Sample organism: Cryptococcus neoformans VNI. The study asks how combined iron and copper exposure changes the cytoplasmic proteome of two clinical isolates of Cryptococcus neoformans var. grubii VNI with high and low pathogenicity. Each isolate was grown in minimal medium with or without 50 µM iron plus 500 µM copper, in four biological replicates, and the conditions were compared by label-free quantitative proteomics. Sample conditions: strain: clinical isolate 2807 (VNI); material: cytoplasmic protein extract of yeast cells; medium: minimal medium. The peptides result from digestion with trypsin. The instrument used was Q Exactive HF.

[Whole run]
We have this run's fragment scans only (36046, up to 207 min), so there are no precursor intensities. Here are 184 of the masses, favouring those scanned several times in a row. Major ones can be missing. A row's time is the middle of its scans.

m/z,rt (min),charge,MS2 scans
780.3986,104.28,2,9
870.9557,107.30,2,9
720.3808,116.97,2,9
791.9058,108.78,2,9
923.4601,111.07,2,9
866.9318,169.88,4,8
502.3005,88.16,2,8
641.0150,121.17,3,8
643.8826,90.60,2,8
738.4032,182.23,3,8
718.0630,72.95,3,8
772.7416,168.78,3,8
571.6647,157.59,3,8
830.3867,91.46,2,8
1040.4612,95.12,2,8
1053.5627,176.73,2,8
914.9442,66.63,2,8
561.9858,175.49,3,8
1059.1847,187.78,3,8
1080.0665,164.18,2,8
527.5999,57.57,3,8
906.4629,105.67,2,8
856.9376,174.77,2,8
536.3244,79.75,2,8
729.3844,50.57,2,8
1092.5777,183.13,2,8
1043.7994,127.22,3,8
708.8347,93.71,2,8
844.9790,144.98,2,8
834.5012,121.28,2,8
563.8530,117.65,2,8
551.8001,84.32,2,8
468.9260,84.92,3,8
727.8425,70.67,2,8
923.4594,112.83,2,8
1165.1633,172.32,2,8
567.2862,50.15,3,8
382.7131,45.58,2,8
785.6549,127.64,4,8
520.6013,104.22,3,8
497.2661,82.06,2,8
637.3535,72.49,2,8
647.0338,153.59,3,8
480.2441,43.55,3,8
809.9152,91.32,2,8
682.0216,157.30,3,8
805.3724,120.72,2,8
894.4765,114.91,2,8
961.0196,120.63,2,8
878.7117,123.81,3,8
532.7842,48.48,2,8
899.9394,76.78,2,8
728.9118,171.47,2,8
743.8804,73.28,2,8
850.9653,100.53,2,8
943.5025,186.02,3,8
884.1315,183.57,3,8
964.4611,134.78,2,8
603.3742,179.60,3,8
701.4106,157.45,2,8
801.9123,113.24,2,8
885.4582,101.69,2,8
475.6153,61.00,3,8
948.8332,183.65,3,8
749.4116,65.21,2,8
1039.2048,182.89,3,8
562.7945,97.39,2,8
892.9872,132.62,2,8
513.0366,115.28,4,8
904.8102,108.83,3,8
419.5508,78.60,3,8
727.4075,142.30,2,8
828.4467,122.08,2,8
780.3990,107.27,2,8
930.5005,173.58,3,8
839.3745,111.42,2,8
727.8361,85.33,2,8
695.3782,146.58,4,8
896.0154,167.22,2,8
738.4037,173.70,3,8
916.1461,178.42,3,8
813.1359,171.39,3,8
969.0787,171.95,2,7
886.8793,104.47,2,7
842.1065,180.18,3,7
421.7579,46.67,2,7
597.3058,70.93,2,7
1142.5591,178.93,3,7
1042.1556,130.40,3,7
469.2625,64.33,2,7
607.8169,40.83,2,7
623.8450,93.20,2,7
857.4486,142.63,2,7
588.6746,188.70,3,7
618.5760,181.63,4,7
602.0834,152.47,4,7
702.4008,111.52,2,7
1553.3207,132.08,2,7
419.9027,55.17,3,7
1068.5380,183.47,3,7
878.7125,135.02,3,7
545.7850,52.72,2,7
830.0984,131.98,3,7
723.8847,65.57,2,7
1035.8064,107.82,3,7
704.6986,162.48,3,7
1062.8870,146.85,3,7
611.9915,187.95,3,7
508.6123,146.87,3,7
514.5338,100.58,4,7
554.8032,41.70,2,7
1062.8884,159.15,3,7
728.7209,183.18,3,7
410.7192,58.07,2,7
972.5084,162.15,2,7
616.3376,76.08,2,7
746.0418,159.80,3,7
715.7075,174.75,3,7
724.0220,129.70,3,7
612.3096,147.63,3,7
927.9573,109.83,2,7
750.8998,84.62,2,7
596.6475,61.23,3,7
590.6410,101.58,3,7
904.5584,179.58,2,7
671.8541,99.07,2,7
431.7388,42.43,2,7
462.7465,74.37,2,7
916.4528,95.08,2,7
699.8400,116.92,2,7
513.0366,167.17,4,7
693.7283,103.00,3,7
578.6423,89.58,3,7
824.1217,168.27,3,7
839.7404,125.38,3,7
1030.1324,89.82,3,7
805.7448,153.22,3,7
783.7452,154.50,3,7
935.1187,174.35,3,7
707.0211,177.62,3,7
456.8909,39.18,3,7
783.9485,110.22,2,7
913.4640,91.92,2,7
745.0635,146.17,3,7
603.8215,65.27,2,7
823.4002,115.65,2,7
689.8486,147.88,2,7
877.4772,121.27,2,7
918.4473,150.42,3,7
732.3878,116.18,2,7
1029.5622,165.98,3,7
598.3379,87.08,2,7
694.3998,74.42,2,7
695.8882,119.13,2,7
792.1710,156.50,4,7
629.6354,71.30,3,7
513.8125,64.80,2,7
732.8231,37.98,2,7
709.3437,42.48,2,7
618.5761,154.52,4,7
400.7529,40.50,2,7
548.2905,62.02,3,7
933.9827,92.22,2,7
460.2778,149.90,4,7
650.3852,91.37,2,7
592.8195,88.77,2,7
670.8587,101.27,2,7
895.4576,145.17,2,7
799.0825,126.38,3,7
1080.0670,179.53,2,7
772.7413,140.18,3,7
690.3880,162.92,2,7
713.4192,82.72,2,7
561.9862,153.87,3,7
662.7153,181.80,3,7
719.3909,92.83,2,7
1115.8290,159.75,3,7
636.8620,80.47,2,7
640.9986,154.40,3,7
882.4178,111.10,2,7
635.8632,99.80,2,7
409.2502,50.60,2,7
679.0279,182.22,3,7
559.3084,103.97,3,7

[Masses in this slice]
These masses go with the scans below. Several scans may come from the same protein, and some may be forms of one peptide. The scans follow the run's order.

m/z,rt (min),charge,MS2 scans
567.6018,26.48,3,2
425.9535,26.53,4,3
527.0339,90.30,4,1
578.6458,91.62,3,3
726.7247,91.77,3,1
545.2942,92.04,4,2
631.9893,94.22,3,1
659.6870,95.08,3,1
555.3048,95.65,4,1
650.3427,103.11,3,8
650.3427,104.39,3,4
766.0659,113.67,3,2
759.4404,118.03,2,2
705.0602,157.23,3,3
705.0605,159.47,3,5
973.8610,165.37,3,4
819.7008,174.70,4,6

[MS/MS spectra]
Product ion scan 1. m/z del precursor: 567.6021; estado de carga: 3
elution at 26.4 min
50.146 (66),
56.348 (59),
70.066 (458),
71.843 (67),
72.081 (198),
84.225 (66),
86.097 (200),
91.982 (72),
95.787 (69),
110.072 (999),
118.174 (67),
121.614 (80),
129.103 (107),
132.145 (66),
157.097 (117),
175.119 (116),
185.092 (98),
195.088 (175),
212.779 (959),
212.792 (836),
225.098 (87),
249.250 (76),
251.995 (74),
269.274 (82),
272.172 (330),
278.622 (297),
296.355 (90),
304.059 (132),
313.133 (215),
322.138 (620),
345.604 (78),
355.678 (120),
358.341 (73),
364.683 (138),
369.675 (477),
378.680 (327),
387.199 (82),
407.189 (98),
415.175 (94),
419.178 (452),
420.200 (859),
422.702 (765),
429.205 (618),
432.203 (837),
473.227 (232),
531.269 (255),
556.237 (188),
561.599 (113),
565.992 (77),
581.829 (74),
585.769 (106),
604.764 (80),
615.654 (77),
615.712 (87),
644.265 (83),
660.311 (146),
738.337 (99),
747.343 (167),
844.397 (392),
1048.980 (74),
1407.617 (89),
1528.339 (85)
Best hit: HGSHHSITPSEVPC(+57.02)R
Conf.: 0.99
Close rivals: none
Matched peaks:
| m/z | ion |
|---|---|
| 110.072 | immonium H |
| 420.200 | b8-H2O(2+) |
| 432.203 | y3 |
| 422.702 | y7(2+) |
| 322.138 | b6(2+) |
| 429.205 | b8(2+) |
| 369.675 | b7-H2O(2+) |
| 70.066 | immonium P |
| 419.178 | b4 |
| 844.397 | y7 |
| 378.680 | b7(2+) |
| 278.622 | b5(2+) |
| 531.269 | y4 |
| 473.227 | y8(2+) |
| 313.133 | b6-H2O(2+) |
| 86.097 | immonium L/I |
| 72.081 | immonium V |
| 556.237 | b5 |
| 195.088 | b2 |
| 747.343 | y6 |
| 660.311 | y5 |
| 157.097 | internal PS-CO |
| 175.119 | y1 |
| 561.599 | precursor-H2O(3+) |
| 585.769 | b11(2+) |
| 738.337 | b7-H2O |
| 185.092 | internal PS |
| 415.175 | y3-NH3 |
| 225.098 | internal SH |

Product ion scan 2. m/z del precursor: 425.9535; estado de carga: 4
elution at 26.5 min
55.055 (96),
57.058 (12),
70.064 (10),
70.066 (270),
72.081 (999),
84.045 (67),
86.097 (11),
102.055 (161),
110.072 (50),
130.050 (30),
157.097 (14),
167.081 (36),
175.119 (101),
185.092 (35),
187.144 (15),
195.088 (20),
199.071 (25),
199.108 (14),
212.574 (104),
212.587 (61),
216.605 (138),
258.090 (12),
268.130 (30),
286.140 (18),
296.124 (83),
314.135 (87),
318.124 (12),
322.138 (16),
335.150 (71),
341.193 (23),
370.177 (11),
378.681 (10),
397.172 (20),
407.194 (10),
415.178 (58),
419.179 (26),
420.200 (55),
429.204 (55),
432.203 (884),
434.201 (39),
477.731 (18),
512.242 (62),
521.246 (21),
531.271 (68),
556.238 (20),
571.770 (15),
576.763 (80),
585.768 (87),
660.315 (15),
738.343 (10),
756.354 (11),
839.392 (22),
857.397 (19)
Same neutral mass as scan 1, in a different charge state and at about the same time. Shared peaks include scan 1's b6(2+), b7(2+), b8(2+), b11(2+), y1, y3, y4 and y5.
Best hit: HGSHHSITPSEVPC(+57.02)R
Conf.: 0.99
Close rivals: none
Matched peaks:
| m/z | ion |
|---|---|
| 72.081 | immonium V |
| 432.203 | y3 |
| 70.066 | immonium P |
| 102.055 | immonium E |
| 216.605 | y3(2+) |
| 175.119 | y1 |
| 314.135 | internal PSE |
| 585.768 | b11(2+) |
| 296.124 | internal PSE-H2O |
| 576.763 | b11-H2O(2+) |
| 335.150 | y2 |
| 531.271 | y4 |
| 84.045 | immonium E-H2O |
| 512.242 | b10-H2O(2+) |
| 415.178 | y3-NH3 |
| 420.200 | b8-H2O(2+) |
| 429.204 | b8(2+) |
| 110.072 | immonium H |
| 167.081 | internal PS-H2O |
| 185.092 | internal PS |
| 268.130 | internal TPS-H2O |
| 419.179 | b4 |
| 839.392 | b8-H2O |
| 521.246 | b10(2+) |
| 195.088 | b2 |
| 556.238 | b5 |
| 857.397 | b8 |
| 477.731 | b9(2+) |
| 286.140 | internal TPS |
| 322.138 | b6(2+) |
| 660.315 | y5 |
| 157.097 | internal PS-CO |
| 199.108 | internal TP |
| 258.090 | internal PC(+57.02) |
| 318.124 | y2-NH3 |
| 756.354 | b7 |
| 86.097 | immonium L/I |
| 738.343 | b7-H2O |
| 378.681 | b7(2+) |

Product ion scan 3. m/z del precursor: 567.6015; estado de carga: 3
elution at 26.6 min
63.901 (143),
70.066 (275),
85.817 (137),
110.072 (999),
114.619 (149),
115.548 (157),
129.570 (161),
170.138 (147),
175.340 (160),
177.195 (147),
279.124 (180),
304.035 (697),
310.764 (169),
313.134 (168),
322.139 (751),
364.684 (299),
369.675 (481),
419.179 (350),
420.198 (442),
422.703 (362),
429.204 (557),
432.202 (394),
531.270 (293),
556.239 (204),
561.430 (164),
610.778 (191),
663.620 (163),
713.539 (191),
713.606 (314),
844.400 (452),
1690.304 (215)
The same precursor as scan 1 and at about the same time. Shared peaks include that scan's b4, b5, b6(2+), b8(2+), y3, y4, y7 and y7(2+).
Best hit: HGSHHSITPSEVPC(+57.02)R
Conf.: 0.90
Close rivals: none
Matched peaks:
| m/z | ion |
|---|---|
| 110.072 | immonium H |
| 322.139 | b6(2+) |
| 429.204 | b8(2+) |
| 369.675 | b7-H2O(2+) |
| 844.400 | y7 |
| 420.198 | b8-H2O(2+) |
| 432.202 | y3 |
| 422.703 | y7(2+) |
| 419.179 | b4 |
| 531.270 | y4 |
| 70.066 | immonium P |
| 556.239 | b5 |
| 313.134 | b6-H2O(2+) |

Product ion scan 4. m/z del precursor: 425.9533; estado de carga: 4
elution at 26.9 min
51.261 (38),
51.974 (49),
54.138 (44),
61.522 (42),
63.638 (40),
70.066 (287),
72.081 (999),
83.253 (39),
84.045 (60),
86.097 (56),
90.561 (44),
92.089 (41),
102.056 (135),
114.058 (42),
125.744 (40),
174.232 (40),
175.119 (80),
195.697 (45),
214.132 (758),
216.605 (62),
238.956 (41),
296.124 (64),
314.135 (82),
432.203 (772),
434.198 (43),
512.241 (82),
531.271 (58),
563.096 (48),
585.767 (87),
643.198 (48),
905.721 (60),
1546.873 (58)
Same neutral mass as scan 1, in a different charge state. The peaks in common include that scan's b11(2+), y1, y3 and y4.
Best hit: HGSHHSITPSEVPC(+57.02)R
Conf.: 0.60
Close rivals: none of these, probability 0.40
Matched peaks:
| m/z | ion |
|---|---|
| 72.081 | immonium V |
| 432.203 | y3 |
| 70.066 | immonium P |
| 102.056 | immonium E |
| 585.767 | b11(2+) |
| 512.241 | b10-H2O(2+) |
| 314.135 | internal PSE |
| 175.119 | y1 |
| 296.124 | internal PSE-H2O |
| 216.605 | y3(2+) |
| 84.045 | immonium E-H2O |
| 531.271 | y4 |
| 86.097 | immonium L/I |

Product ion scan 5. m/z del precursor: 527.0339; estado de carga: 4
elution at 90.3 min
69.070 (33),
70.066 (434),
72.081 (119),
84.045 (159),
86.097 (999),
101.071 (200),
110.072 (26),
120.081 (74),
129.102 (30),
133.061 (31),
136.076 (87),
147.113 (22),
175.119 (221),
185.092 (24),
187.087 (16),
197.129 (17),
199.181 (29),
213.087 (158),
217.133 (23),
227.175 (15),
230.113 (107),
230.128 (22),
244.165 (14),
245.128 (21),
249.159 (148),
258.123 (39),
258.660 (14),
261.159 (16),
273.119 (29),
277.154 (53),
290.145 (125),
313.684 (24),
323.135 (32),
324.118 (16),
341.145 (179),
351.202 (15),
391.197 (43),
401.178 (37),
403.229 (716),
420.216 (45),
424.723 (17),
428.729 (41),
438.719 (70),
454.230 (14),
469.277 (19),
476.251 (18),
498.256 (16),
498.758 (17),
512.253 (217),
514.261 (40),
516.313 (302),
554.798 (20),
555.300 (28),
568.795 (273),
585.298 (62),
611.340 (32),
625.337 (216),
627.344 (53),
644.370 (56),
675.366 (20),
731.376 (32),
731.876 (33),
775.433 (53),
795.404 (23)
Best hit: REDIAPGHFIIPDQIIDR
Conf.: 0.99
Close rivals: none
Matched peaks:
| m/z | ion |
|---|---|
| 86.097 | immonium L/I |
| 403.229 | y3 |
| 70.066 | immonium P |
| 516.313 | y4 |
| 568.795 | b10(2+) |
| 175.119 | y1 |
| 512.253 | b9(2+) |
| 625.337 | b11(2+) |
| 101.071 | immonium Q |
| 341.145 | internal PDQ |
| 84.045 | immonium E-H2O |
| 213.087 | internal PD |
| 290.145 | y2 |
| 120.081 | immonium F |
| 438.719 | b8(2+) |
| 585.298 | b5 |
| 644.370 | y5 |
| 627.344 | y5-NH3 |
| 420.216 | y7-NH3(2+) |
| 428.729 | y7(2+) |
| 514.261 | b4 |
| 401.178 | b3 |
| 731.876 | b13(2+) isotope |
| 731.376 | b13(2+) |
| 273.119 | y2-NH3 |
| 199.181 | internal II-CO |
| 110.072 | immonium H |
| 313.684 | y5-H2O(2+) |
| 185.092 | internal PD-CO |
| 795.404 | b14(2+) |
| 675.366 | y11-NH3(2+) |
| 261.159 | internal FI |
| 227.175 | internal II |
| 258.660 | y4(2+) |
| 454.230 | internal IPDQ |

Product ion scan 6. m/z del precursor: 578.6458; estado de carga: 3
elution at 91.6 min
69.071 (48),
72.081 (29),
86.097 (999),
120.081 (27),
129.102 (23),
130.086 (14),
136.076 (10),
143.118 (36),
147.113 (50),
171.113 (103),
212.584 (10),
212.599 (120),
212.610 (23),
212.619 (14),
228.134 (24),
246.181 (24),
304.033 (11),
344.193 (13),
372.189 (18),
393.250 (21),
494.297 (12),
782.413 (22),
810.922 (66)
Best hit: IGGSGLYHLDNLTFVK
Conf.: 0.99
Close rivals: none
Matched peaks:
| m/z | ion |
|---|---|
| 86.097 | immonium L/I |
| 171.113 | b2 |
| 810.922 | y15(2+) |
| 147.113 | y1 |
| 143.118 | a2 |
| 72.081 | immonium V |
| 120.081 | immonium F |
| 228.134 | b3 |
| 246.181 | y2 |
| 129.102 | y1-H2O |
| 782.413 | y14(2+) |
| 393.250 | y3 |
| 372.189 | b5 |
| 130.086 | y1-NH3 |
| 344.193 | a5 |
| 494.297 | y4 |
| 136.076 | immonium Y |

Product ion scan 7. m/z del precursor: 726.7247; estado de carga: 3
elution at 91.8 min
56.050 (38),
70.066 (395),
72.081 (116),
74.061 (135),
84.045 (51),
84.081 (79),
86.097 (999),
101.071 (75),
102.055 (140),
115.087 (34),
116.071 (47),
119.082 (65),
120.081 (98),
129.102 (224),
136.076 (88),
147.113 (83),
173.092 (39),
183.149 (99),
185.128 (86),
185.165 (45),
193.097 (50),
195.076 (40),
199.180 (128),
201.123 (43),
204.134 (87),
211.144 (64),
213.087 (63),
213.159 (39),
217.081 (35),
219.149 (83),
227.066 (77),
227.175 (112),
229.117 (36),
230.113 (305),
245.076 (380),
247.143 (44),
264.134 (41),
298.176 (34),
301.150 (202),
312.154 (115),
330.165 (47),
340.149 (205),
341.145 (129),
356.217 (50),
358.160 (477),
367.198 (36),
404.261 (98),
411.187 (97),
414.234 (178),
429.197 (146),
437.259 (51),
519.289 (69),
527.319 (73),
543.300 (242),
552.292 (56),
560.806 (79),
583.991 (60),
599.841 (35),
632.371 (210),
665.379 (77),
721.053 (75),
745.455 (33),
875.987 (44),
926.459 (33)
Best hit: EDIAPGHFIIPDQIIDRTK
Conf.: 0.99
Close rivals: none
Matched peaks:
| m/z | ion |
|---|---|
| 86.097 | immonium L/I |
| 358.160 | b3 |
| 70.066 | immonium P |
| 245.076 | b2 |
| 543.300 | y9(2+) |
| 129.102 | y1-H2O |
| 632.371 | y5 |
| 340.149 | b3-H2O |
| 429.197 | b4 |
| 102.055 | a1 |
| 74.061 | y1(2+) |
| 341.145 | internal PDQ |
| 199.180 | internal II-CO |
| 227.175 | internal II |
| 183.149 | internal IP-CO |
| 120.081 | immonium F |
| 404.261 | y3 |
| 411.187 | b4-H2O |
| 185.128 | internal IA |
| 147.113 | y1 |
| 84.081 | immonium K-NH3 |
| 227.066 | b2-H2O |
| 665.379 | internal PGHFII |
| 101.071 | immonium Q |
| 721.053 | precursor-NH3(3+) |
| 519.289 | y4 |
| 211.144 | internal IP |
| 213.087 | internal PD |
| 552.292 | internal PGHFI |
| 84.045 | immonium E-H2O |
| 437.259 | y7(2+) |
| 116.071 | y2-NH3(2+) |
| 330.165 | a3 |
| 201.123 | internal DI-CO |
| 229.117 | internal DI |
| 599.841 | y10(2+) |
| 217.081 | a2 |
| 745.455 | y6 |

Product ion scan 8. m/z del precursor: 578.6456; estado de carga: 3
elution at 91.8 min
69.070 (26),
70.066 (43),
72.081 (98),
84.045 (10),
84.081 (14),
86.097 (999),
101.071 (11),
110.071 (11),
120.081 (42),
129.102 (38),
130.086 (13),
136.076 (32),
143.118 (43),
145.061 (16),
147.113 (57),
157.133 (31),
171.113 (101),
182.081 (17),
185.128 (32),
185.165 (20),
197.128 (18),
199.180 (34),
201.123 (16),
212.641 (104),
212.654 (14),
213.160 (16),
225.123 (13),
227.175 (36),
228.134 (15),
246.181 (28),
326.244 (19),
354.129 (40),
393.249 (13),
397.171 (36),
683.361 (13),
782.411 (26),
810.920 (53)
Same precursor as scan 6 and at about the same time. The peaks in common include that scan's b2, b3, y1, y2, y3, y14(2+) and y15(2+).
Best hit: IGGSGLYHLDNLTFVK
Conf.: 0.85
Close rivals: none of these, probability 0.15
Matched peaks:
| m/z | ion |
|---|---|
| 86.097 | immonium L/I |
| 171.113 | b2 |
| 72.081 | immonium V |
| 147.113 | y1 |
| 810.920 | y15(2+) |
| 143.118 | a2 |
| 120.081 | immonium F |
| 129.102 | y1-H2O |
| 136.076 | immonium Y |
| 246.181 | y2 |
| 782.411 | y14(2+) |
| 197.128 | y3(2+) |
| 145.061 | internal GS |
| 228.134 | b3 |
| 84.081 | immonium K-NH3 |
| 130.086 | y1-NH3 |
| 393.249 | y3 |
| 110.071 | immonium H |

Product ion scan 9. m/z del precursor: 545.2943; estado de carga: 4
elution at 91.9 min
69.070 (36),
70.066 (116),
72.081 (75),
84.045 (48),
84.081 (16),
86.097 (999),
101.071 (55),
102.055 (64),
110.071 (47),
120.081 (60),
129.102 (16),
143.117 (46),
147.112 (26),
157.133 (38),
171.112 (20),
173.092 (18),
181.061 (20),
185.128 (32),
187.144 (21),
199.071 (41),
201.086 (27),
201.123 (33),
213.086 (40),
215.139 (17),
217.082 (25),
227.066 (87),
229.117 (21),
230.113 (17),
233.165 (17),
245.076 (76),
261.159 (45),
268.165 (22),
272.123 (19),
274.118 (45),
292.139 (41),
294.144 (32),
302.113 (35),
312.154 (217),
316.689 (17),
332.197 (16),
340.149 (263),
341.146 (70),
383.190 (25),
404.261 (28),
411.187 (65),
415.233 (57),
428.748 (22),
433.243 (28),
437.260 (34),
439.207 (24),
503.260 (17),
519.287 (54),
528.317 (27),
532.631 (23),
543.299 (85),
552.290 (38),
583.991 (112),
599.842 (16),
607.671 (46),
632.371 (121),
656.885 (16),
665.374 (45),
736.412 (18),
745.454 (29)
Same neutral mass as scan 7, at another charge and at about the same time. Shared peaks include scan 7's y1, y3, y4, y5, y6, y7(2+), y9(2+) and y10(2+).
Best hit: EDIAPGHFIIPDQIIDRTK
Conf.: 0.99
Close rivals: none
Matched peaks:
| m/z | ion |
|---|---|
| 86.097 | immonium L/I |
| 340.149 | b3-H2O |
| 632.371 | y5 |
| 70.066 | immonium P |
| 583.991 | y15(3+) |
| 227.066 | b2-H2O |
| 543.299 | y9(2+) |
| 245.076 | b2 |
| 341.146 | internal PDQ |
| 411.187 | b4-H2O |
| 102.055 | a1 |
| 120.081 | immonium F |
| 101.071 | immonium Q |
| 519.287 | y4 |
| 84.045 | immonium E-H2O |
| 110.071 | immonium H |
| 607.671 | y16(3+) |
| 665.374 | internal PGHFII |
| 261.159 | internal FI |
| 292.139 | internal PGH |
| 213.086 | internal PD |
| 552.290 | internal PGHFI |
| 157.133 | internal IA-CO |
| 437.260 | y7(2+) |
| 201.123 | internal DI-CO |
| 185.128 | internal IA |
| 745.454 | y6 |
| 404.261 | y3 |
| 147.112 | y1 |
| 217.082 | a2 |
| 439.207 | internal PGHF |
| 532.631 | y13(3+) |
| 428.748 | y7-NH3(2+) |
| 229.117 | internal DI |
| 316.689 | y5(2+) |
| 233.165 | internal FI-CO |
| 599.842 | y10(2+) |
| 84.081 | immonium K-NH3 |
| 129.102 | y1-H2O |

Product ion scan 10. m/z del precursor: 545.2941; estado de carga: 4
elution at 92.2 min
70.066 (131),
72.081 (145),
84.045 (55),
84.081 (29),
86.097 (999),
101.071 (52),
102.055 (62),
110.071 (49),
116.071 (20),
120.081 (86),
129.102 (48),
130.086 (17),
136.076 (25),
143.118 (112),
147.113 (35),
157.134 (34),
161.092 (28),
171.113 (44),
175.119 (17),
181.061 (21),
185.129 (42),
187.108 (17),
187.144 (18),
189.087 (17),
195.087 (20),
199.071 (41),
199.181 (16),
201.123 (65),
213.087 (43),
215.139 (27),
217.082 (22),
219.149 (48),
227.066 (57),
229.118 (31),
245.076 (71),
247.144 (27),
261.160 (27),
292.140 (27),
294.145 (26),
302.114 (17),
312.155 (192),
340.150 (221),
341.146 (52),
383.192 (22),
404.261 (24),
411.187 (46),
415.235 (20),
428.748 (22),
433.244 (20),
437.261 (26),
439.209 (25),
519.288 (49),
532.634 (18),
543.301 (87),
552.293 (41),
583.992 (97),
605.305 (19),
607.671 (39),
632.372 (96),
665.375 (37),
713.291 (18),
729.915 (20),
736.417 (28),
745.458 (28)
Same precursor as scan 9 and at about the same time. Recurring here: that scan's y4, y5, y6, y7(2+), y9(2+), y13(3+), y15(3+) and y16(3+).
Best hit: EDIAPGHFIIPDQIIDRTK
Conf.: 0.99
Close rivals: none
Matched peaks:
| m/z | ion |
|---|---|
| 86.097 | immonium L/I |
| 340.150 | b3-H2O |
| 70.066 | immonium P |
| 583.992 | y15(3+) |
| 632.372 | y5 |
| 543.301 | y9(2+) |
| 120.081 | immonium F |
| 245.076 | b2 |
| 201.123 | internal DI-CO |
| 102.055 | a1 |
| 227.066 | b2-H2O |
| 84.045 | immonium E-H2O |
| 341.146 | internal PDQ |
| 101.071 | immonium Q |
| 110.071 | immonium H |
| 519.288 | y4 |
| 129.102 | y1-H2O |
| 411.187 | b4-H2O |
| 213.087 | internal PD |
| 185.129 | internal IA |
| 552.293 | internal PGHFI |
| 607.671 | y16(3+) |
| 665.375 | internal PGHFII |
| 147.113 | y1 |
| 157.134 | internal IA-CO |
| 229.118 | internal DI |
| 84.081 | immonium K-NH3 |
| 745.458 | y6 |
| 261.160 | internal FI |
| 292.140 | internal PGH |
| 437.261 | y7(2+) |
| 439.209 | internal PGHF |
| 404.261 | y3 |
| 428.748 | y7-NH3(2+) |
| 217.082 | a2 |
| 729.915 | y12(2+) |
| 116.071 | y2-NH3(2+) |
| 195.087 | internal GH |
| 532.634 | y13(3+) |
| 130.086 | y1-NH3 |

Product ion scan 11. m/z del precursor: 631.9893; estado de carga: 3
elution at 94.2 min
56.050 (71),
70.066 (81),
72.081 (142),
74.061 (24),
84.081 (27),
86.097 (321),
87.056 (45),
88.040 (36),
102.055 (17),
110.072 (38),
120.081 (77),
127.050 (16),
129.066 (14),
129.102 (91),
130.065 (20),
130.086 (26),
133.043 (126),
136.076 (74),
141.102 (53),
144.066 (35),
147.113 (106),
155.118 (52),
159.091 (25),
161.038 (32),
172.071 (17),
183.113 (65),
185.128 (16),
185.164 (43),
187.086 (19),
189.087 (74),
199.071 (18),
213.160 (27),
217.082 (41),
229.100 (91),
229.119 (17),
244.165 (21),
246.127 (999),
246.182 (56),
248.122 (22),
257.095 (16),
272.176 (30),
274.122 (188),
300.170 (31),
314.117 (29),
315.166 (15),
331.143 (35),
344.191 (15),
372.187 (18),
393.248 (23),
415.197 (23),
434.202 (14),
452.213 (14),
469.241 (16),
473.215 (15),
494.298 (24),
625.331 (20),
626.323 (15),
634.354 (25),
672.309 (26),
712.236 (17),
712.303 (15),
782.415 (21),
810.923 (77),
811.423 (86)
Relative to scan 6, the neutral mass is about 160.03 Da heavier. Shared peaks include scan 6's y1, y2, y3, y4, y14(2+) and y15(2+). Shifted by that mass: scan 6's b2 to 331.143 (b3 here).
Best hit: C(+57.02)IGGSGLYHLDNLTFVK
Conf.: 0.99
Close rivals: none
Matched peaks:
| m/z | ion |
|---|---|
| 246.127 | a2 |
| 86.097 | immonium L/I |
| 274.122 | b2 |
| 72.081 | immonium V |
| 133.043 | a1 |
| 147.113 | y1 |
| 129.102 | y1-H2O |
| 811.423 | y15(2+) isotope |
| 120.081 | immonium F |
| 810.923 | y15(2+) |
| 136.076 | immonium Y |
| 246.182 | y2 |
| 87.056 | immonium N |
| 110.072 | immonium H |
| 88.040 | immonium D |
| 331.143 | b3 |
| 84.081 | immonium K-NH3 |
| 130.086 | y1-NH3 |
| 74.061 | y1(2+) |
| 494.298 | y4 |
| 393.248 | y3 |
| 782.415 | y14(2+) |
| 625.331 | y10(2+) |
| 229.119 | internal LD |
| 473.215 | b9(2+) |
| 315.166 | internal IGGS |

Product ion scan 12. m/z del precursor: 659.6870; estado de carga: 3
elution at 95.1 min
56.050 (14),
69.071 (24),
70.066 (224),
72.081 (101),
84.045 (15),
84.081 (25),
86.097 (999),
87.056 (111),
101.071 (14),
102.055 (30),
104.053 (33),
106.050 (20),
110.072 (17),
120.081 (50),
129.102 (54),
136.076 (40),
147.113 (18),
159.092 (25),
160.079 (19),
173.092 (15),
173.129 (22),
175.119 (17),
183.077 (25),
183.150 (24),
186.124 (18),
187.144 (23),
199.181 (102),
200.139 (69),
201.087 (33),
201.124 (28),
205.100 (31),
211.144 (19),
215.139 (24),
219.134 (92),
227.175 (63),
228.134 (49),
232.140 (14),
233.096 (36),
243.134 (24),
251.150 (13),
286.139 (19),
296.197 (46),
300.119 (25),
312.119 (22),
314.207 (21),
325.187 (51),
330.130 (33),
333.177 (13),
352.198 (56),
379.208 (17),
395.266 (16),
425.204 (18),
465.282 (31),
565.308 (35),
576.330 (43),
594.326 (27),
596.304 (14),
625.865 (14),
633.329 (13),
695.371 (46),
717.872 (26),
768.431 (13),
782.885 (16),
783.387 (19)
Best hit: TIHIETPWGKPSSPINIS
Conf.: 0.90
Close rivals: none
Matched peaks:
| m/z | ion |
|---|---|
| 86.097 | immonium L/I |
| 70.066 | immonium P |
| 87.056 | immonium N |
| 219.134 | y2 |
| 200.139 | internal IN-CO |
| 352.198 | b3 |
| 325.187 | internal PIN |
| 228.134 | internal IN |
| 695.371 | b6 |
| 465.282 | b4 |
| 102.055 | immonium E |
| 201.124 | y2-H2O |
| 594.326 | b5 |
| 717.872 | b13(2+) |
| 84.081 | immonium K-NH3 |
| 159.092 | immonium W |
| 215.139 | b2 |
| 243.134 | internal IE |
| 183.150 | internal PI-CO |
| 187.144 | a2 |
| 106.050 | y1 |
| 211.144 | internal PI |
| 186.124 | internal GK |
| 110.072 | immonium H |
| 84.045 | immonium E-H2O |
| 596.304 | internal PSSPIN |
| 333.177 | y3 |
| 633.329 | y12-NH3(2+) |
| 251.150 | internal IH |

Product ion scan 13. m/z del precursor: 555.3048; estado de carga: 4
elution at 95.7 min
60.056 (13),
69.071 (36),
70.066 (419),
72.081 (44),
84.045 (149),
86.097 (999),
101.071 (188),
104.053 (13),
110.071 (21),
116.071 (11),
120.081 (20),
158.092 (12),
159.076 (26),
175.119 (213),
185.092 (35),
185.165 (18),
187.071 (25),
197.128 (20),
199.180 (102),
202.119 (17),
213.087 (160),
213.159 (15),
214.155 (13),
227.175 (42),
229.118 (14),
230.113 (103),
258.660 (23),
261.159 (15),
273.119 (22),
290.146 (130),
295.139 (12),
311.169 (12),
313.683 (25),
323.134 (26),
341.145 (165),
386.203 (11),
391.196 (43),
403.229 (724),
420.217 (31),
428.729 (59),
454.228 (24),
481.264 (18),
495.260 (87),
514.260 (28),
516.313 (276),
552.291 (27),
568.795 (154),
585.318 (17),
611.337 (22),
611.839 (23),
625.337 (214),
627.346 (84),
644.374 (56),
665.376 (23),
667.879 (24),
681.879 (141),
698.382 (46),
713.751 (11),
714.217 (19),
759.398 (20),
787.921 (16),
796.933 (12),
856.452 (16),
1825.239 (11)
Relative to scan 5, the neutral mass is about 113.08 Da heavier. The peaks in common include that scan's y1, y2, y3, y4, y4(2+), y5 and y7(2+). Moved by the same mass, divided by the ion's charge: that scan's b3 to 514.260 (b4 here), b4 to 627.346 (b5 here), b5 to 698.382 (b6 here), b8(2+) to 495.260 (b9(2+) here), b9(2+) to 568.795 (b10(2+) here).
Best hit: LREDIAPGHFIIPDQIIDR
Conf.: 0.99
Close rivals: none
Matched peaks:
| m/z | ion |
|---|---|
| 86.097 | immonium L/I |
| 403.229 | y3 |
| 70.066 | immonium P |
| 516.313 | y4 |
| 625.337 | b11(2+) |
| 175.119 | y1 |
| 101.071 | immonium Q |
| 341.145 | internal PDQ |
| 213.087 | internal PD |
| 568.795 | b10(2+) |
| 84.045 | immonium E-H2O |
| 681.879 | b12(2+) |
| 290.146 | y2 |
| 199.180 | internal II-CO |
| 495.260 | b9(2+) |
| 627.346 | b5 |
| 428.729 | y7(2+) |
| 644.374 | y5 |
| 698.382 | b6 |
| 227.175 | internal II |
| 185.092 | internal PD-CO |
| 420.217 | y7-NH3(2+) |
| 514.260 | b4 |
| 552.291 | internal PGHFI |
| 313.683 | y5-H2O(2+) |
| 454.228 | internal IPDQ |
| 258.660 | y4(2+) |
| 665.376 | internal PGHFII |
| 273.119 | y2-NH3 |
| 110.071 | immonium H |
| 759.398 | y6 |
| 120.081 | immonium F |
| 202.119 | y3(2+) |
| 856.452 | y7 |
| 787.921 | b14(2+) |
| 261.159 | internal FI |
| 229.118 | internal DI |
| 158.092 | y1-NH3 |
| 386.203 | y3-NH3 |

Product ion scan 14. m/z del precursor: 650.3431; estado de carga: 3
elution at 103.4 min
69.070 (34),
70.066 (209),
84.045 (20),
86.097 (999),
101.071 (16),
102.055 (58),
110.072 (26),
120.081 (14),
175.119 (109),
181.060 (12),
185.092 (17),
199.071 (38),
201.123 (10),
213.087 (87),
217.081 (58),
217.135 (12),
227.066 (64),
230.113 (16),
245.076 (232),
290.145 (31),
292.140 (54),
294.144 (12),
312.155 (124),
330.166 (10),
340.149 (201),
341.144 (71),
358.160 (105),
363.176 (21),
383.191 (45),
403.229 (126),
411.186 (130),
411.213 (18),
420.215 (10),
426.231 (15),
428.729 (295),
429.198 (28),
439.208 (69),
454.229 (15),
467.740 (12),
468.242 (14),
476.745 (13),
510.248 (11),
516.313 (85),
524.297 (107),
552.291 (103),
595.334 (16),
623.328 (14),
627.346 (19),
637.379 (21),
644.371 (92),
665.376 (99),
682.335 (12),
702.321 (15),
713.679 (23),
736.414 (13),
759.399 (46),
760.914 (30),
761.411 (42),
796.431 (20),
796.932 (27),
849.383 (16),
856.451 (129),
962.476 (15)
Against scan 5, the neutral mass is about 156.10 Da lighter. Shared peaks include scan 5's y1, y2, y3, y4, y5 and y7(2+). Shifted by that mass: scan 5's b3 to 245.076 (b2 here), b4 to 358.160 (b3 here), b5 to 429.198 (b4 here).
Best hit: EDIAPGHFIIPDQIIDR
Conf.: 0.99
Close rivals: none
Matched peaks:
| m/z | ion |
|---|---|
| 86.097 | immonium L/I |
| 428.729 | y7(2+) |
| 245.076 | b2 |
| 70.066 | immonium P |
| 340.149 | b3-H2O |
| 411.186 | b4-H2O |
| 856.451 | y7 |
| 403.229 | y3 |
| 175.119 | y1 |
| 358.160 | b3 |
| 552.291 | internal PGHFI |
| 665.376 | internal PGHFII |
| 644.371 | y5 |
| 213.087 | internal PD |
| 516.313 | y4 |
| 341.144 | internal PDQ |
| 439.208 | internal PGHF |
| 227.066 | b2-H2O |
| 217.081 | a2 |
| 102.055 | a1 |
| 292.140 | internal PGH |
| 759.399 | y6 |
| 761.411 | y13(2+) isotope |
| 290.145 | y2 |
| 760.914 | y13(2+) |
| 429.198 | b4 |
| 796.932 | y14(2+) isotope |
| 110.072 | immonium H |
| 363.176 | internal APGH |
| 84.045 | immonium E-H2O |
| 796.431 | y14(2+) |
| 627.346 | y5-NH3 |
| 185.092 | internal PD-CO |
| 101.071 | immonium Q |
| 849.383 | b8-H2O |
| 702.321 | b7-H2O |
| 454.229 | internal IPDQ |
| 962.476 | b9-H2O |
| 120.081 | immonium F |
| 682.335 | internal PDQIID |
| 420.215 | y7-NH3(2+) |
| 330.166 | a3 |

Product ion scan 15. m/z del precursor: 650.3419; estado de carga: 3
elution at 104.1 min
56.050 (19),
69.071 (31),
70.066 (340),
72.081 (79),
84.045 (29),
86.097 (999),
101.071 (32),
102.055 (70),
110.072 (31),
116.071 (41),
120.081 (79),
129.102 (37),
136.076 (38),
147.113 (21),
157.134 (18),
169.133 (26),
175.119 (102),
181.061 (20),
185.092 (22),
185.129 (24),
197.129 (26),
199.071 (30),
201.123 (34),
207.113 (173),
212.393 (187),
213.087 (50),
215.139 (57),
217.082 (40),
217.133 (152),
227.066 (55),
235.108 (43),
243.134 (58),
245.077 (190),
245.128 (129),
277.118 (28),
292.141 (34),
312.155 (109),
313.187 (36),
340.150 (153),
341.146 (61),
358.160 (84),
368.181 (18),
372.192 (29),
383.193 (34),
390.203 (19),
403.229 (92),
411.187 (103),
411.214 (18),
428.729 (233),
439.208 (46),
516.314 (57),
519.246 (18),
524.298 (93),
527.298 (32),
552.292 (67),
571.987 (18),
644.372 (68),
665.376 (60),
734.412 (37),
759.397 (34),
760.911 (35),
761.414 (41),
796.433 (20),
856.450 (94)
Same precursor as scan 14. Recurring here: that scan's y3, y4, y5, y6, y7, y7(2+), y13(2+) and y14(2+).
Best hit: EDIAPGHFIIPDQIIDR
Conf.: 0.99
Close rivals: none
Matched peaks:
| m/z | ion |
|---|---|
| 86.097 | immonium L/I |
| 70.066 | immonium P |
| 428.729 | y7(2+) |
| 245.077 | b2 |
| 340.150 | b3-H2O |
| 411.187 | b4-H2O |
| 175.119 | y1 |
| 856.450 | y7 |
| 403.229 | y3 |
| 358.160 | b3 |
| 120.081 | immonium F |
| 102.055 | a1 |
| 644.372 | y5 |
| 552.292 | internal PGHFI |
| 341.146 | internal PDQ |
| 665.376 | internal PGHFII |
| 516.314 | y4 |
| 227.066 | b2-H2O |
| 213.087 | internal PD |
| 439.208 | internal PGHF |
| 761.414 | y13(2+) isotope |
| 217.082 | a2 |
| 760.911 | y13(2+) |
| 759.397 | y6 |
| 292.141 | internal PGH |
| 101.071 | immonium Q |
| 110.072 | immonium H |
| 84.045 | immonium E-H2O |
| 185.129 | internal IA |
| 185.092 | internal PD-CO |
| 796.433 | y14(2+) |
| 157.134 | internal IA-CO |

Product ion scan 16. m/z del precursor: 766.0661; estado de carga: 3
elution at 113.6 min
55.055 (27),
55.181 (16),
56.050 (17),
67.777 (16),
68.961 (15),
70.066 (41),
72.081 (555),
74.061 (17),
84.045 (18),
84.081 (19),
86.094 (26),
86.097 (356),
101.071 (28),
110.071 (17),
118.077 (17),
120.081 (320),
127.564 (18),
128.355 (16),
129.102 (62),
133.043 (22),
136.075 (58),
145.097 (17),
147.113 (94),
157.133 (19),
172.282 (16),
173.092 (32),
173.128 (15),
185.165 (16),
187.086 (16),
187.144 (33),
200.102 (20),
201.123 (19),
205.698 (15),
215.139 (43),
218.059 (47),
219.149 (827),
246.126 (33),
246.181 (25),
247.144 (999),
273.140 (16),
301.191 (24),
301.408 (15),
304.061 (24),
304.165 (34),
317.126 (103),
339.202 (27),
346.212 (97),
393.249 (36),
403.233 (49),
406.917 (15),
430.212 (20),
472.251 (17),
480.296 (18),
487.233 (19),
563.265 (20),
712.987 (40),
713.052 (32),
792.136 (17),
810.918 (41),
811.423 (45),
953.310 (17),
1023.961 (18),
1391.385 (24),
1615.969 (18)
Relative to scan 11, the neutral mass is about 402.23 Da heavier. The peaks in common include scan 11's y1, y1(2+), y2, y3 and y15(2+).
Best hit: VFVGC(+57.02)IGGSGLYHLDNLTFVK
Conf.: 0.90
Close rivals: none
Matched peaks:
| m/z | ion |
|---|---|
| 247.144 | b2 |
| 219.149 | a2 |
| 72.081 | immonium V |
| 86.097 | immonium L/I |
| 120.081 | immonium F |
| 317.126 | internal VGC(+57.02) |
| 346.212 | b3 |
| 147.113 | y1 |
| 129.102 | y1-H2O |
| 136.075 | immonium Y |
| 403.233 | b4 |
| 218.059 | internal GC(+57.02) |
| 811.423 | y15(2+) isotope |
| 215.139 | internal LT |
| 810.918 | y15(2+) |
| 393.249 | y3 |
| 304.165 | internal FVG |
| 187.144 | internal LT-CO |
| 246.181 | y2 |
| 133.043 | immonium C(cam) |
| 430.212 | internal VGC(+57.02)I |
| 563.265 | b5 |
| 84.081 | immonium K-NH3 |
| 110.071 | immonium H |
| 74.061 | y1(2+) |

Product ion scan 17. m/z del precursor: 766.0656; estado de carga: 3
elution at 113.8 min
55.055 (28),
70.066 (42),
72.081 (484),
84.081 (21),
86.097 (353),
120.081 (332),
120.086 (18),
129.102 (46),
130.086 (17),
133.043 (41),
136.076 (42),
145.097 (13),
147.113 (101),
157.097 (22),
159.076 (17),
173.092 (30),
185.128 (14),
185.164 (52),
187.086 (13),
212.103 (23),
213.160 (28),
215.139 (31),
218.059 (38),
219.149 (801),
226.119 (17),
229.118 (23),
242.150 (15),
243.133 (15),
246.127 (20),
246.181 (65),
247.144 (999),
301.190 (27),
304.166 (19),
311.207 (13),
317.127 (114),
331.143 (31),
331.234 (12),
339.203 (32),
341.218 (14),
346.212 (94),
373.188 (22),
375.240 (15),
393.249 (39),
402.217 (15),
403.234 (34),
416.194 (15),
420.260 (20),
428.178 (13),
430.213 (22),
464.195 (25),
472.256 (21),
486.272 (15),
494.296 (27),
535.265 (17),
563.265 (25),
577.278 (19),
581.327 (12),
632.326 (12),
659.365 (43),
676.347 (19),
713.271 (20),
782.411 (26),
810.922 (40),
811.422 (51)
The same precursor as scan 16 and at about the same time. The peaks in common include scan 16's b2, b3, b4, b5, y1, y2, y3 and y15(2+).
Best hit: VFVGC(+57.02)IGGSGLYHLDNLTFVK
Conf.: 0.99
Close rivals: none
Matched peaks:
| m/z | ion |
|---|---|
| 247.144 | b2 |
| 219.149 | a2 |
| 72.081 | immonium V |
| 86.097 | immonium L/I |
| 120.081 | immonium F |
| 317.127 | internal VGC(+57.02) |
| 147.113 | y1 |
| 346.212 | b3 |
| 246.181 | y2 |
| 811.422 | y15(2+) isotope |
| 129.102 | y1-H2O |
| 136.076 | immonium Y |
| 133.043 | immonium C(cam) |
| 810.922 | y15(2+) |
| 393.249 | y3 |
| 218.059 | internal GC(+57.02) |
| 403.234 | b4 |
| 215.139 | internal LT |
| 331.143 | internal GC(+57.02)I |
| 494.296 | y4 |
| 782.411 | y14(2+) |
| 563.265 | b5 |
| 464.195 | internal FVGC(+57.02) |
| 229.118 | internal LD |
| 430.213 | internal VGC(+57.02)I |
| 157.097 | internal VG |
| 84.081 | immonium K-NH3 |
| 304.166 | internal FVG |
| 676.347 | b6 |
| 535.265 | a5 |
| 130.086 | y1-NH3 |
| 375.240 | y3-H2O |

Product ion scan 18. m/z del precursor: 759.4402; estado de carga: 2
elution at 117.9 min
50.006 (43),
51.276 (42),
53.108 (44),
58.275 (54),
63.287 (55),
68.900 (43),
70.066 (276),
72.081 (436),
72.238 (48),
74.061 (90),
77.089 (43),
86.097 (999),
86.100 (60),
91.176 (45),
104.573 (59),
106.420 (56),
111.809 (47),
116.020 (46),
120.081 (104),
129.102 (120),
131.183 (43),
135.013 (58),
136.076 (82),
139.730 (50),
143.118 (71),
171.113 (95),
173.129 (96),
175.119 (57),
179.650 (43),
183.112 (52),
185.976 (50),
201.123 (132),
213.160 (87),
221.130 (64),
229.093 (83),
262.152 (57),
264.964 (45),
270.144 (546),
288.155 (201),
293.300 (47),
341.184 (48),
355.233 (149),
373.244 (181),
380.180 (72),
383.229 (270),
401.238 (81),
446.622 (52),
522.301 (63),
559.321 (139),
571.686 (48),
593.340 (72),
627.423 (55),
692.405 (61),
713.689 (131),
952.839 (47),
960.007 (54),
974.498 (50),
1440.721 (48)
Best hit: ISSLPSGALVAFISR
Conf.: 0.99
Close rivals: none
Matched peaks:
| m/z | ion |
|---|---|
| 86.097 | immonium L/I |
| 270.144 | b3-H2O |
| 72.081 | immonium V |
| 70.066 | immonium P |
| 383.229 | b4-H2O |
| 288.155 | b3 |
| 373.244 | a4 |
| 355.233 | internal ALVA |
| 559.321 | y11(2+) |
| 201.123 | b2 |
| 120.081 | immonium F |
| 173.129 | a2 |
| 171.113 | internal VA |
| 213.160 | internal LV |
| 401.238 | b4 |
| 593.340 | y5 |
| 143.118 | internal VA-CO |
| 522.301 | y4 |
| 692.405 | y6 |
| 175.119 | y1 |
| 262.152 | y2 |
| 183.112 | b2-H2O |

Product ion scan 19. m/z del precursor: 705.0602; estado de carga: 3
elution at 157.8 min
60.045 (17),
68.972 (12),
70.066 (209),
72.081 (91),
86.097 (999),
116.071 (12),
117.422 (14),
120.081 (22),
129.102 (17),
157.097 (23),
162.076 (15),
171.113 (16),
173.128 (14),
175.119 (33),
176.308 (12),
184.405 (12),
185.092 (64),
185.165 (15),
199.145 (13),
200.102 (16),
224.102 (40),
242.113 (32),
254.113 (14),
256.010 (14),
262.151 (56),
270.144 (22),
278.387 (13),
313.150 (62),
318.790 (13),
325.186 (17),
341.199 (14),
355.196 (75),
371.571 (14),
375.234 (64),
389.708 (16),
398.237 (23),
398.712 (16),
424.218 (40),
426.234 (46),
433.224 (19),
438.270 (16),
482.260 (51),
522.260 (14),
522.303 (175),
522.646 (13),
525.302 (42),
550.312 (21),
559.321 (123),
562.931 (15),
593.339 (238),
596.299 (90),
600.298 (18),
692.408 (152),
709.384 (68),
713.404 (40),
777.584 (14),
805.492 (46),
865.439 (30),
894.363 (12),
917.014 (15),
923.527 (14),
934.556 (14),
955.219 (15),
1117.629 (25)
Against scan 18, the neutral mass is about 595.29 Da heavier. Recurring here: that scan's y1, y2, y4, y5, y6 and y11(2+).
Best hit: PSSPINISSLPSGALVAFISR
Conf.: 0.99
Close rivals: none
Matched peaks:
| m/z | ion |
|---|---|
| 86.097 | immonium L/I |
| 593.339 | y5 |
| 70.066 | immonium P |
| 522.303 | y4 |
| 692.408 | y6 |
| 559.321 | y11(2+) |
| 72.081 | immonium V |
| 596.299 | b6 |
| 355.196 | internal LPSG |
| 709.384 | b7 |
| 375.234 | y3 |
| 185.092 | b2 |
| 313.150 | internal PSGA |
| 262.151 | y2 |
| 482.260 | b5 |
| 426.234 | internal PSGAL |
| 805.492 | y7 |
| 525.302 | internal PINIS |
| 224.102 | internal PSG-H2O |
| 175.119 | y1 |
| 242.113 | internal PSG |
| 865.439 | b9-H2O |
| 1117.629 | y11 |
| 157.097 | a2 |
| 120.081 | immonium F |
| 550.312 | y11-H2O(2+) |
| 60.045 | immonium S |
| 325.186 | internal PIN |
| 438.270 | internal PINI |
| 171.113 | internal VA |
| 254.113 | b3-H2O |

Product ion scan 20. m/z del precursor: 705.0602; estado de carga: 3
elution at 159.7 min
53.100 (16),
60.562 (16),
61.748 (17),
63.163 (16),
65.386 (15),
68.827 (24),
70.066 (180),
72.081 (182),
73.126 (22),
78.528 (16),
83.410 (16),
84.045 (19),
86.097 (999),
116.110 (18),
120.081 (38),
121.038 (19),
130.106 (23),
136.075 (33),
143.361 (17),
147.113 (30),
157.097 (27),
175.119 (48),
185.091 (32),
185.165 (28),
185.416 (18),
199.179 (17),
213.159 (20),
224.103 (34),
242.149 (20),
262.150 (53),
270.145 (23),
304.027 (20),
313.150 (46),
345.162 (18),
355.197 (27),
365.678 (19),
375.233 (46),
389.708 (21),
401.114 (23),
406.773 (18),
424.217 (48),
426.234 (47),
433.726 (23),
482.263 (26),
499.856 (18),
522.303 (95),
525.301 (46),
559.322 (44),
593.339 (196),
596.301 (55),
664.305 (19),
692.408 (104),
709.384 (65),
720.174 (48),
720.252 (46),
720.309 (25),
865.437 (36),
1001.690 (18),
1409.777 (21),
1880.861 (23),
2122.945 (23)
The same precursor as scan 19, but 2 min later. The peaks in common include scan 19's b7, y1, y2, y3, y4, y5, y6 and y11(2+).
Best hit: PSSPINISSLPSGALVAFISR
Conf.: 0.99
Close rivals: none
Matched peaks:
| m/z | ion |
|---|---|
| 86.097 | immonium L/I |
| 593.339 | y5 |
| 72.081 | immonium V |
| 70.066 | immonium P |
| 692.408 | y6 |
| 522.303 | y4 |
| 709.384 | b7 |
| 596.301 | b6 |
| 262.150 | y2 |
| 175.119 | y1 |
| 426.234 | internal PSGAL |
| 375.233 | y3 |
| 525.301 | internal PINIS |
| 313.150 | internal PSGA |
| 559.322 | y11(2+) |
| 120.081 | immonium F |
| 865.437 | b9-H2O |
| 185.091 | b2 |
| 185.165 | internal LV-CO |
| 157.097 | a2 |
| 355.197 | internal LPSG |
| 482.263 | b5 |
| 213.159 | internal LV |
| 242.149 | internal GAL |

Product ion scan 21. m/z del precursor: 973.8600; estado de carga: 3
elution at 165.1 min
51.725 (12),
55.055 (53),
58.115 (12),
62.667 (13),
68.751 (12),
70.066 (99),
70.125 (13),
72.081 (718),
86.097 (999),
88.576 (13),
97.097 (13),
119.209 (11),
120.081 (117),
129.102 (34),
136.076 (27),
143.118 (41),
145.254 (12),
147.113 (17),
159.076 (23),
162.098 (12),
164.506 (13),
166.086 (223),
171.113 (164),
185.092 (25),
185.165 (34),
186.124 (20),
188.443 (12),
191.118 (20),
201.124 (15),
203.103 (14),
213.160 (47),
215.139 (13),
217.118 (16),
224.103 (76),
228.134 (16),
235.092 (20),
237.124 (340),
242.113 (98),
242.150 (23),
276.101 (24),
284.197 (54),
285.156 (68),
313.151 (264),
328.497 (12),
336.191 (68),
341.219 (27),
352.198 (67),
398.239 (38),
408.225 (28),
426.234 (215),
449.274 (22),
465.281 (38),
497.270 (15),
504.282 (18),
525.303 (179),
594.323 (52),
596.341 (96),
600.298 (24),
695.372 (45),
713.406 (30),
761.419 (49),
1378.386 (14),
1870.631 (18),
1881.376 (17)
Relative to scan 12, the neutral mass is about 942.52 Da heavier. Recurring here: that scan's b2, b3, b4, b5 and b6.
Best hit: TIHIETPWGKPSSPINISSLPSGALVAF
Conf.: 0.90
Close rivals: none
Matched peaks:
| m/z | ion |
|---|---|
| 86.097 | immonium L/I |
| 72.081 | immonium V |
| 237.124 | y2 |
| 313.151 | internal PSGA |
| 166.086 | y1 |
| 426.234 | internal PSGAL |
| 525.303 | internal PINIS |
| 171.113 | internal VA |
| 120.081 | immonium F |
| 70.066 | immonium P |
| 242.113 | internal PSG |
| 224.103 | internal PSG-H2O |
| 336.191 | y3 |
| 352.198 | b3 |
| 284.197 | internal ALV |
| 594.323 | b5 |
| 761.419 | y8 |
| 213.160 | internal LV |
| 695.372 | b6 |
| 143.118 | internal VA-CO |
| 465.281 | b4 |
| 185.165 | internal LV-CO |
| 341.219 | internal INI |
| 185.092 | internal PS |
| 242.150 | internal GAL |
| 449.274 | y4 |
| 186.124 | internal GK |
| 228.134 | internal IN |
| 201.124 | internal IS |
| 215.139 | b2 |

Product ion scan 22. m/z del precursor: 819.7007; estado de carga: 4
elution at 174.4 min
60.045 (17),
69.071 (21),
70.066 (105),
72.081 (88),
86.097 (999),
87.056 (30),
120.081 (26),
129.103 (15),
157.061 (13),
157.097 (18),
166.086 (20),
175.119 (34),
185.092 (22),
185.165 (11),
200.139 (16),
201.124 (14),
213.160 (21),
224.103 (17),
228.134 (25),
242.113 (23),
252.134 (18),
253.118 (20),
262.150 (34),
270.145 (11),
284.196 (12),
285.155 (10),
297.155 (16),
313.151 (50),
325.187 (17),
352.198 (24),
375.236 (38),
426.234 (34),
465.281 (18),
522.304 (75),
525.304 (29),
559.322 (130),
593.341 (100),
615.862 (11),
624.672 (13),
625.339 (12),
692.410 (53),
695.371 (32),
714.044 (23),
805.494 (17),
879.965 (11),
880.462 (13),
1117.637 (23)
Against scan 21, this peptide measures about 356.22 Da heavier. Shared peaks include that scan's b3, b4 and b6. Moved by the same mass: scan 21's y1 to 522.304 (y4 here), y2 to 593.341 (y5 here), y3 to 692.410 (y6 here), y4 to 805.494 (y7 here), y8 to 1117.637 (y11 here).
Best hit: TIHIETPWGKPSSPINISSLPSGALVAFISR
Conf.: 0.90
Close rivals: none
Matched peaks:
| m/z | ion |
|---|---|
| 86.097 | immonium L/I |
| 559.322 | y11(2+) |
| 70.066 | immonium P |
| 593.341 | y5 |
| 72.081 | immonium V |
| 522.304 | y4 |
| 692.410 | y6 |
| 313.151 | internal PSGA |
| 375.236 | y3 |
| 262.150 | y2 |
| 426.234 | internal PSGAL |
| 175.119 | y1 |
| 695.371 | b6 |
| 87.056 | immonium N |
| 525.304 | internal PINIS |
| 120.081 | immonium F |
| 228.134 | internal IN |
| 352.198 | b3 |
| 242.113 | internal PSG |
| 1117.637 | y11 |
| 185.092 | internal PS |
| 213.160 | internal LV |
| 157.097 | internal PS-CO |
| 465.281 | b4 |
| 805.494 | y7 |
| 60.045 | immonium S |
| 224.103 | internal PSG-H2O |
| 325.187 | internal PIN |
| 200.139 | internal IN-CO |
| 201.124 | internal IS |
| 624.672 | b17(3+) |
| 880.462 | b16(2+) isotope |
| 284.196 | internal ALV |
| 185.165 | internal LV-CO |
| 879.965 | b16(2+) |
| 615.862 | y12(2+) |

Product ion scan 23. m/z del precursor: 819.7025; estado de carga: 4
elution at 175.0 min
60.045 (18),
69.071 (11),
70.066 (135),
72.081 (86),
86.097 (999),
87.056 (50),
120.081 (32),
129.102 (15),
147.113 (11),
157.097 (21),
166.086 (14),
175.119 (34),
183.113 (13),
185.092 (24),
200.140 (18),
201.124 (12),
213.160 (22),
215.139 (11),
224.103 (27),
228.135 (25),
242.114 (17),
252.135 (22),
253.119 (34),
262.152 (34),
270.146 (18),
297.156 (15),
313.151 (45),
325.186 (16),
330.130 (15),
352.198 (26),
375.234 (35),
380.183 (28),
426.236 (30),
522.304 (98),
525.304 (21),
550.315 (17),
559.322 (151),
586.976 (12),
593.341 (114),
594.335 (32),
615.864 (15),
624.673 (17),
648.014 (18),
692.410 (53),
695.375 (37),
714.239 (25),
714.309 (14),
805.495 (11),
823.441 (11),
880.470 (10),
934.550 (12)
The same precursor as scan 22. Recurring here: scan 22's y2, y3, y4, y5, y6, y7, y11(2+) and y12(2+).
Best hit: TIHIETPWGKPSSPINISSLPSGALVAFISR
Conf.: 0.99
Close rivals: none
Matched peaks:
| m/z | ion |
|---|---|
| 86.097 | immonium L/I |
| 559.322 | y11(2+) |
| 70.066 | immonium P |
| 593.341 | y5 |
| 522.304 | y4 |
| 72.081 | immonium V |
| 692.410 | y6 |
| 87.056 | immonium N |
| 313.151 | internal PSGA |
| 695.375 | b6 |
| 375.234 | y3 |
| 262.152 | y2 |
| 175.119 | y1 |
| 120.081 | immonium F |
| 426.236 | internal PSGAL |
| 224.103 | internal PSG-H2O |
| 352.198 | b3 |
| 228.135 | internal IN |
| 185.092 | internal PS |
| 213.160 | internal LV |
| 157.097 | internal PS-CO |
| 525.304 | internal PINIS |
| 60.045 | immonium S |
| 200.140 | internal IN-CO |
| 242.114 | internal PSG |
| 550.315 | y11-H2O(2+) |
| 624.673 | b17(3+) |
| 325.186 | internal PIN |
| 615.864 | y12(2+) |
| 183.113 | internal IS-H2O |
| 586.976 | b16(3+) |
| 201.124 | internal IS |
| 805.495 | y7 |
| 215.139 | b2 |

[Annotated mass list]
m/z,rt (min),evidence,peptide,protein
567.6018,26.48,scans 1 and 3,HGSHHSITPSEVPC(+57.02)R,S-methyl-5'-thioadenosine phosphorylase (J9VDD8)
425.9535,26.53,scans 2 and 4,HGSHHSITPSEVPC(+57.02)R,S-methyl-5'-thioadenosine phosphorylase (J9VDD8)
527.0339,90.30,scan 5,REDIAPGHFIIPDQIIDR,S-methyl-5'-thioadenosine phosphorylase (J9VDD8)
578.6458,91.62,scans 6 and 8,IGGSGLYHLDNLTFVK,S-methyl-5'-thioadenosine phosphorylase (J9VDD8)
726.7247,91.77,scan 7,EDIAPGHFIIPDQIIDRTK,S-methyl-5'-thioadenosine phosphorylase (J9VDD8)
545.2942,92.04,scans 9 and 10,EDIAPGHFIIPDQIIDRTK,S-methyl-5'-thioadenosine phosphorylase (J9VDD8)
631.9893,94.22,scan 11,C(+57.02)IGGSGLYHLDNLTFVK,S-methyl-5'-thioadenosine phosphorylase (J9VDD8)
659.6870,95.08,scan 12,TIHIETPWGKPSSPINIS,S-methyl-5'-thioadenosine phosphorylase (J9VDD8)
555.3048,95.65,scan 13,LREDIAPGHFIIPDQIIDR,S-methyl-5'-thioadenosine phosphorylase (J9VDD8)
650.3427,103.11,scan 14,EDIAPGHFIIPDQIIDR,S-methyl-5'-thioadenosine phosphorylase (J9VDD8)
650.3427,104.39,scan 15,EDIAPGHFIIPDQIIDR,S-methyl-5'-thioadenosine phosphorylase (J9VDD8)
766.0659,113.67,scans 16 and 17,VFVGC(+57.02)IGGSGLYHLDNLTFVK,S-methyl-5'-thioadenosine phosphorylase (J9VDD8)
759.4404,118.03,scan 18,ISSLPSGALVAFISR,S-methyl-5'-thioadenosine phosphorylase (J9VDD8)
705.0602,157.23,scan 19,PSSPINISSLPSGALVAFISR,S-methyl-5'-thioadenosine phosphorylase (J9VDD8)
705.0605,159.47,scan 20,PSSPINISSLPSGALVAFISR,S-methyl-5'-thioadenosine phosphorylase (J9VDD8)
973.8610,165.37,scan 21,TIHIETPWGKPSSPINISSLPSGALVAF,S-methyl-5'-thioadenosine phosphorylase (J9VDD8)
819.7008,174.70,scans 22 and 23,TIHIETPWGKPSSPINISSLPSGALVAFISR,S-methyl-5'-thioadenosine phosphorylase (J9VDD8)

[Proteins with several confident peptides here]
- Scans 1, 2, 3, 5, 6, 7, 8, 9, 10, 11, 12, 13, 14, 15, 16, 17, 18, 19, 20, 21, 22 and 23: 13 peptides of S-methyl-5'-thioadenosine phosphorylase (CNAG_00165, J9VDD8). These scans cover residues 35-101 and 124-144 of its 331 residues. Scan 4 may belong here too.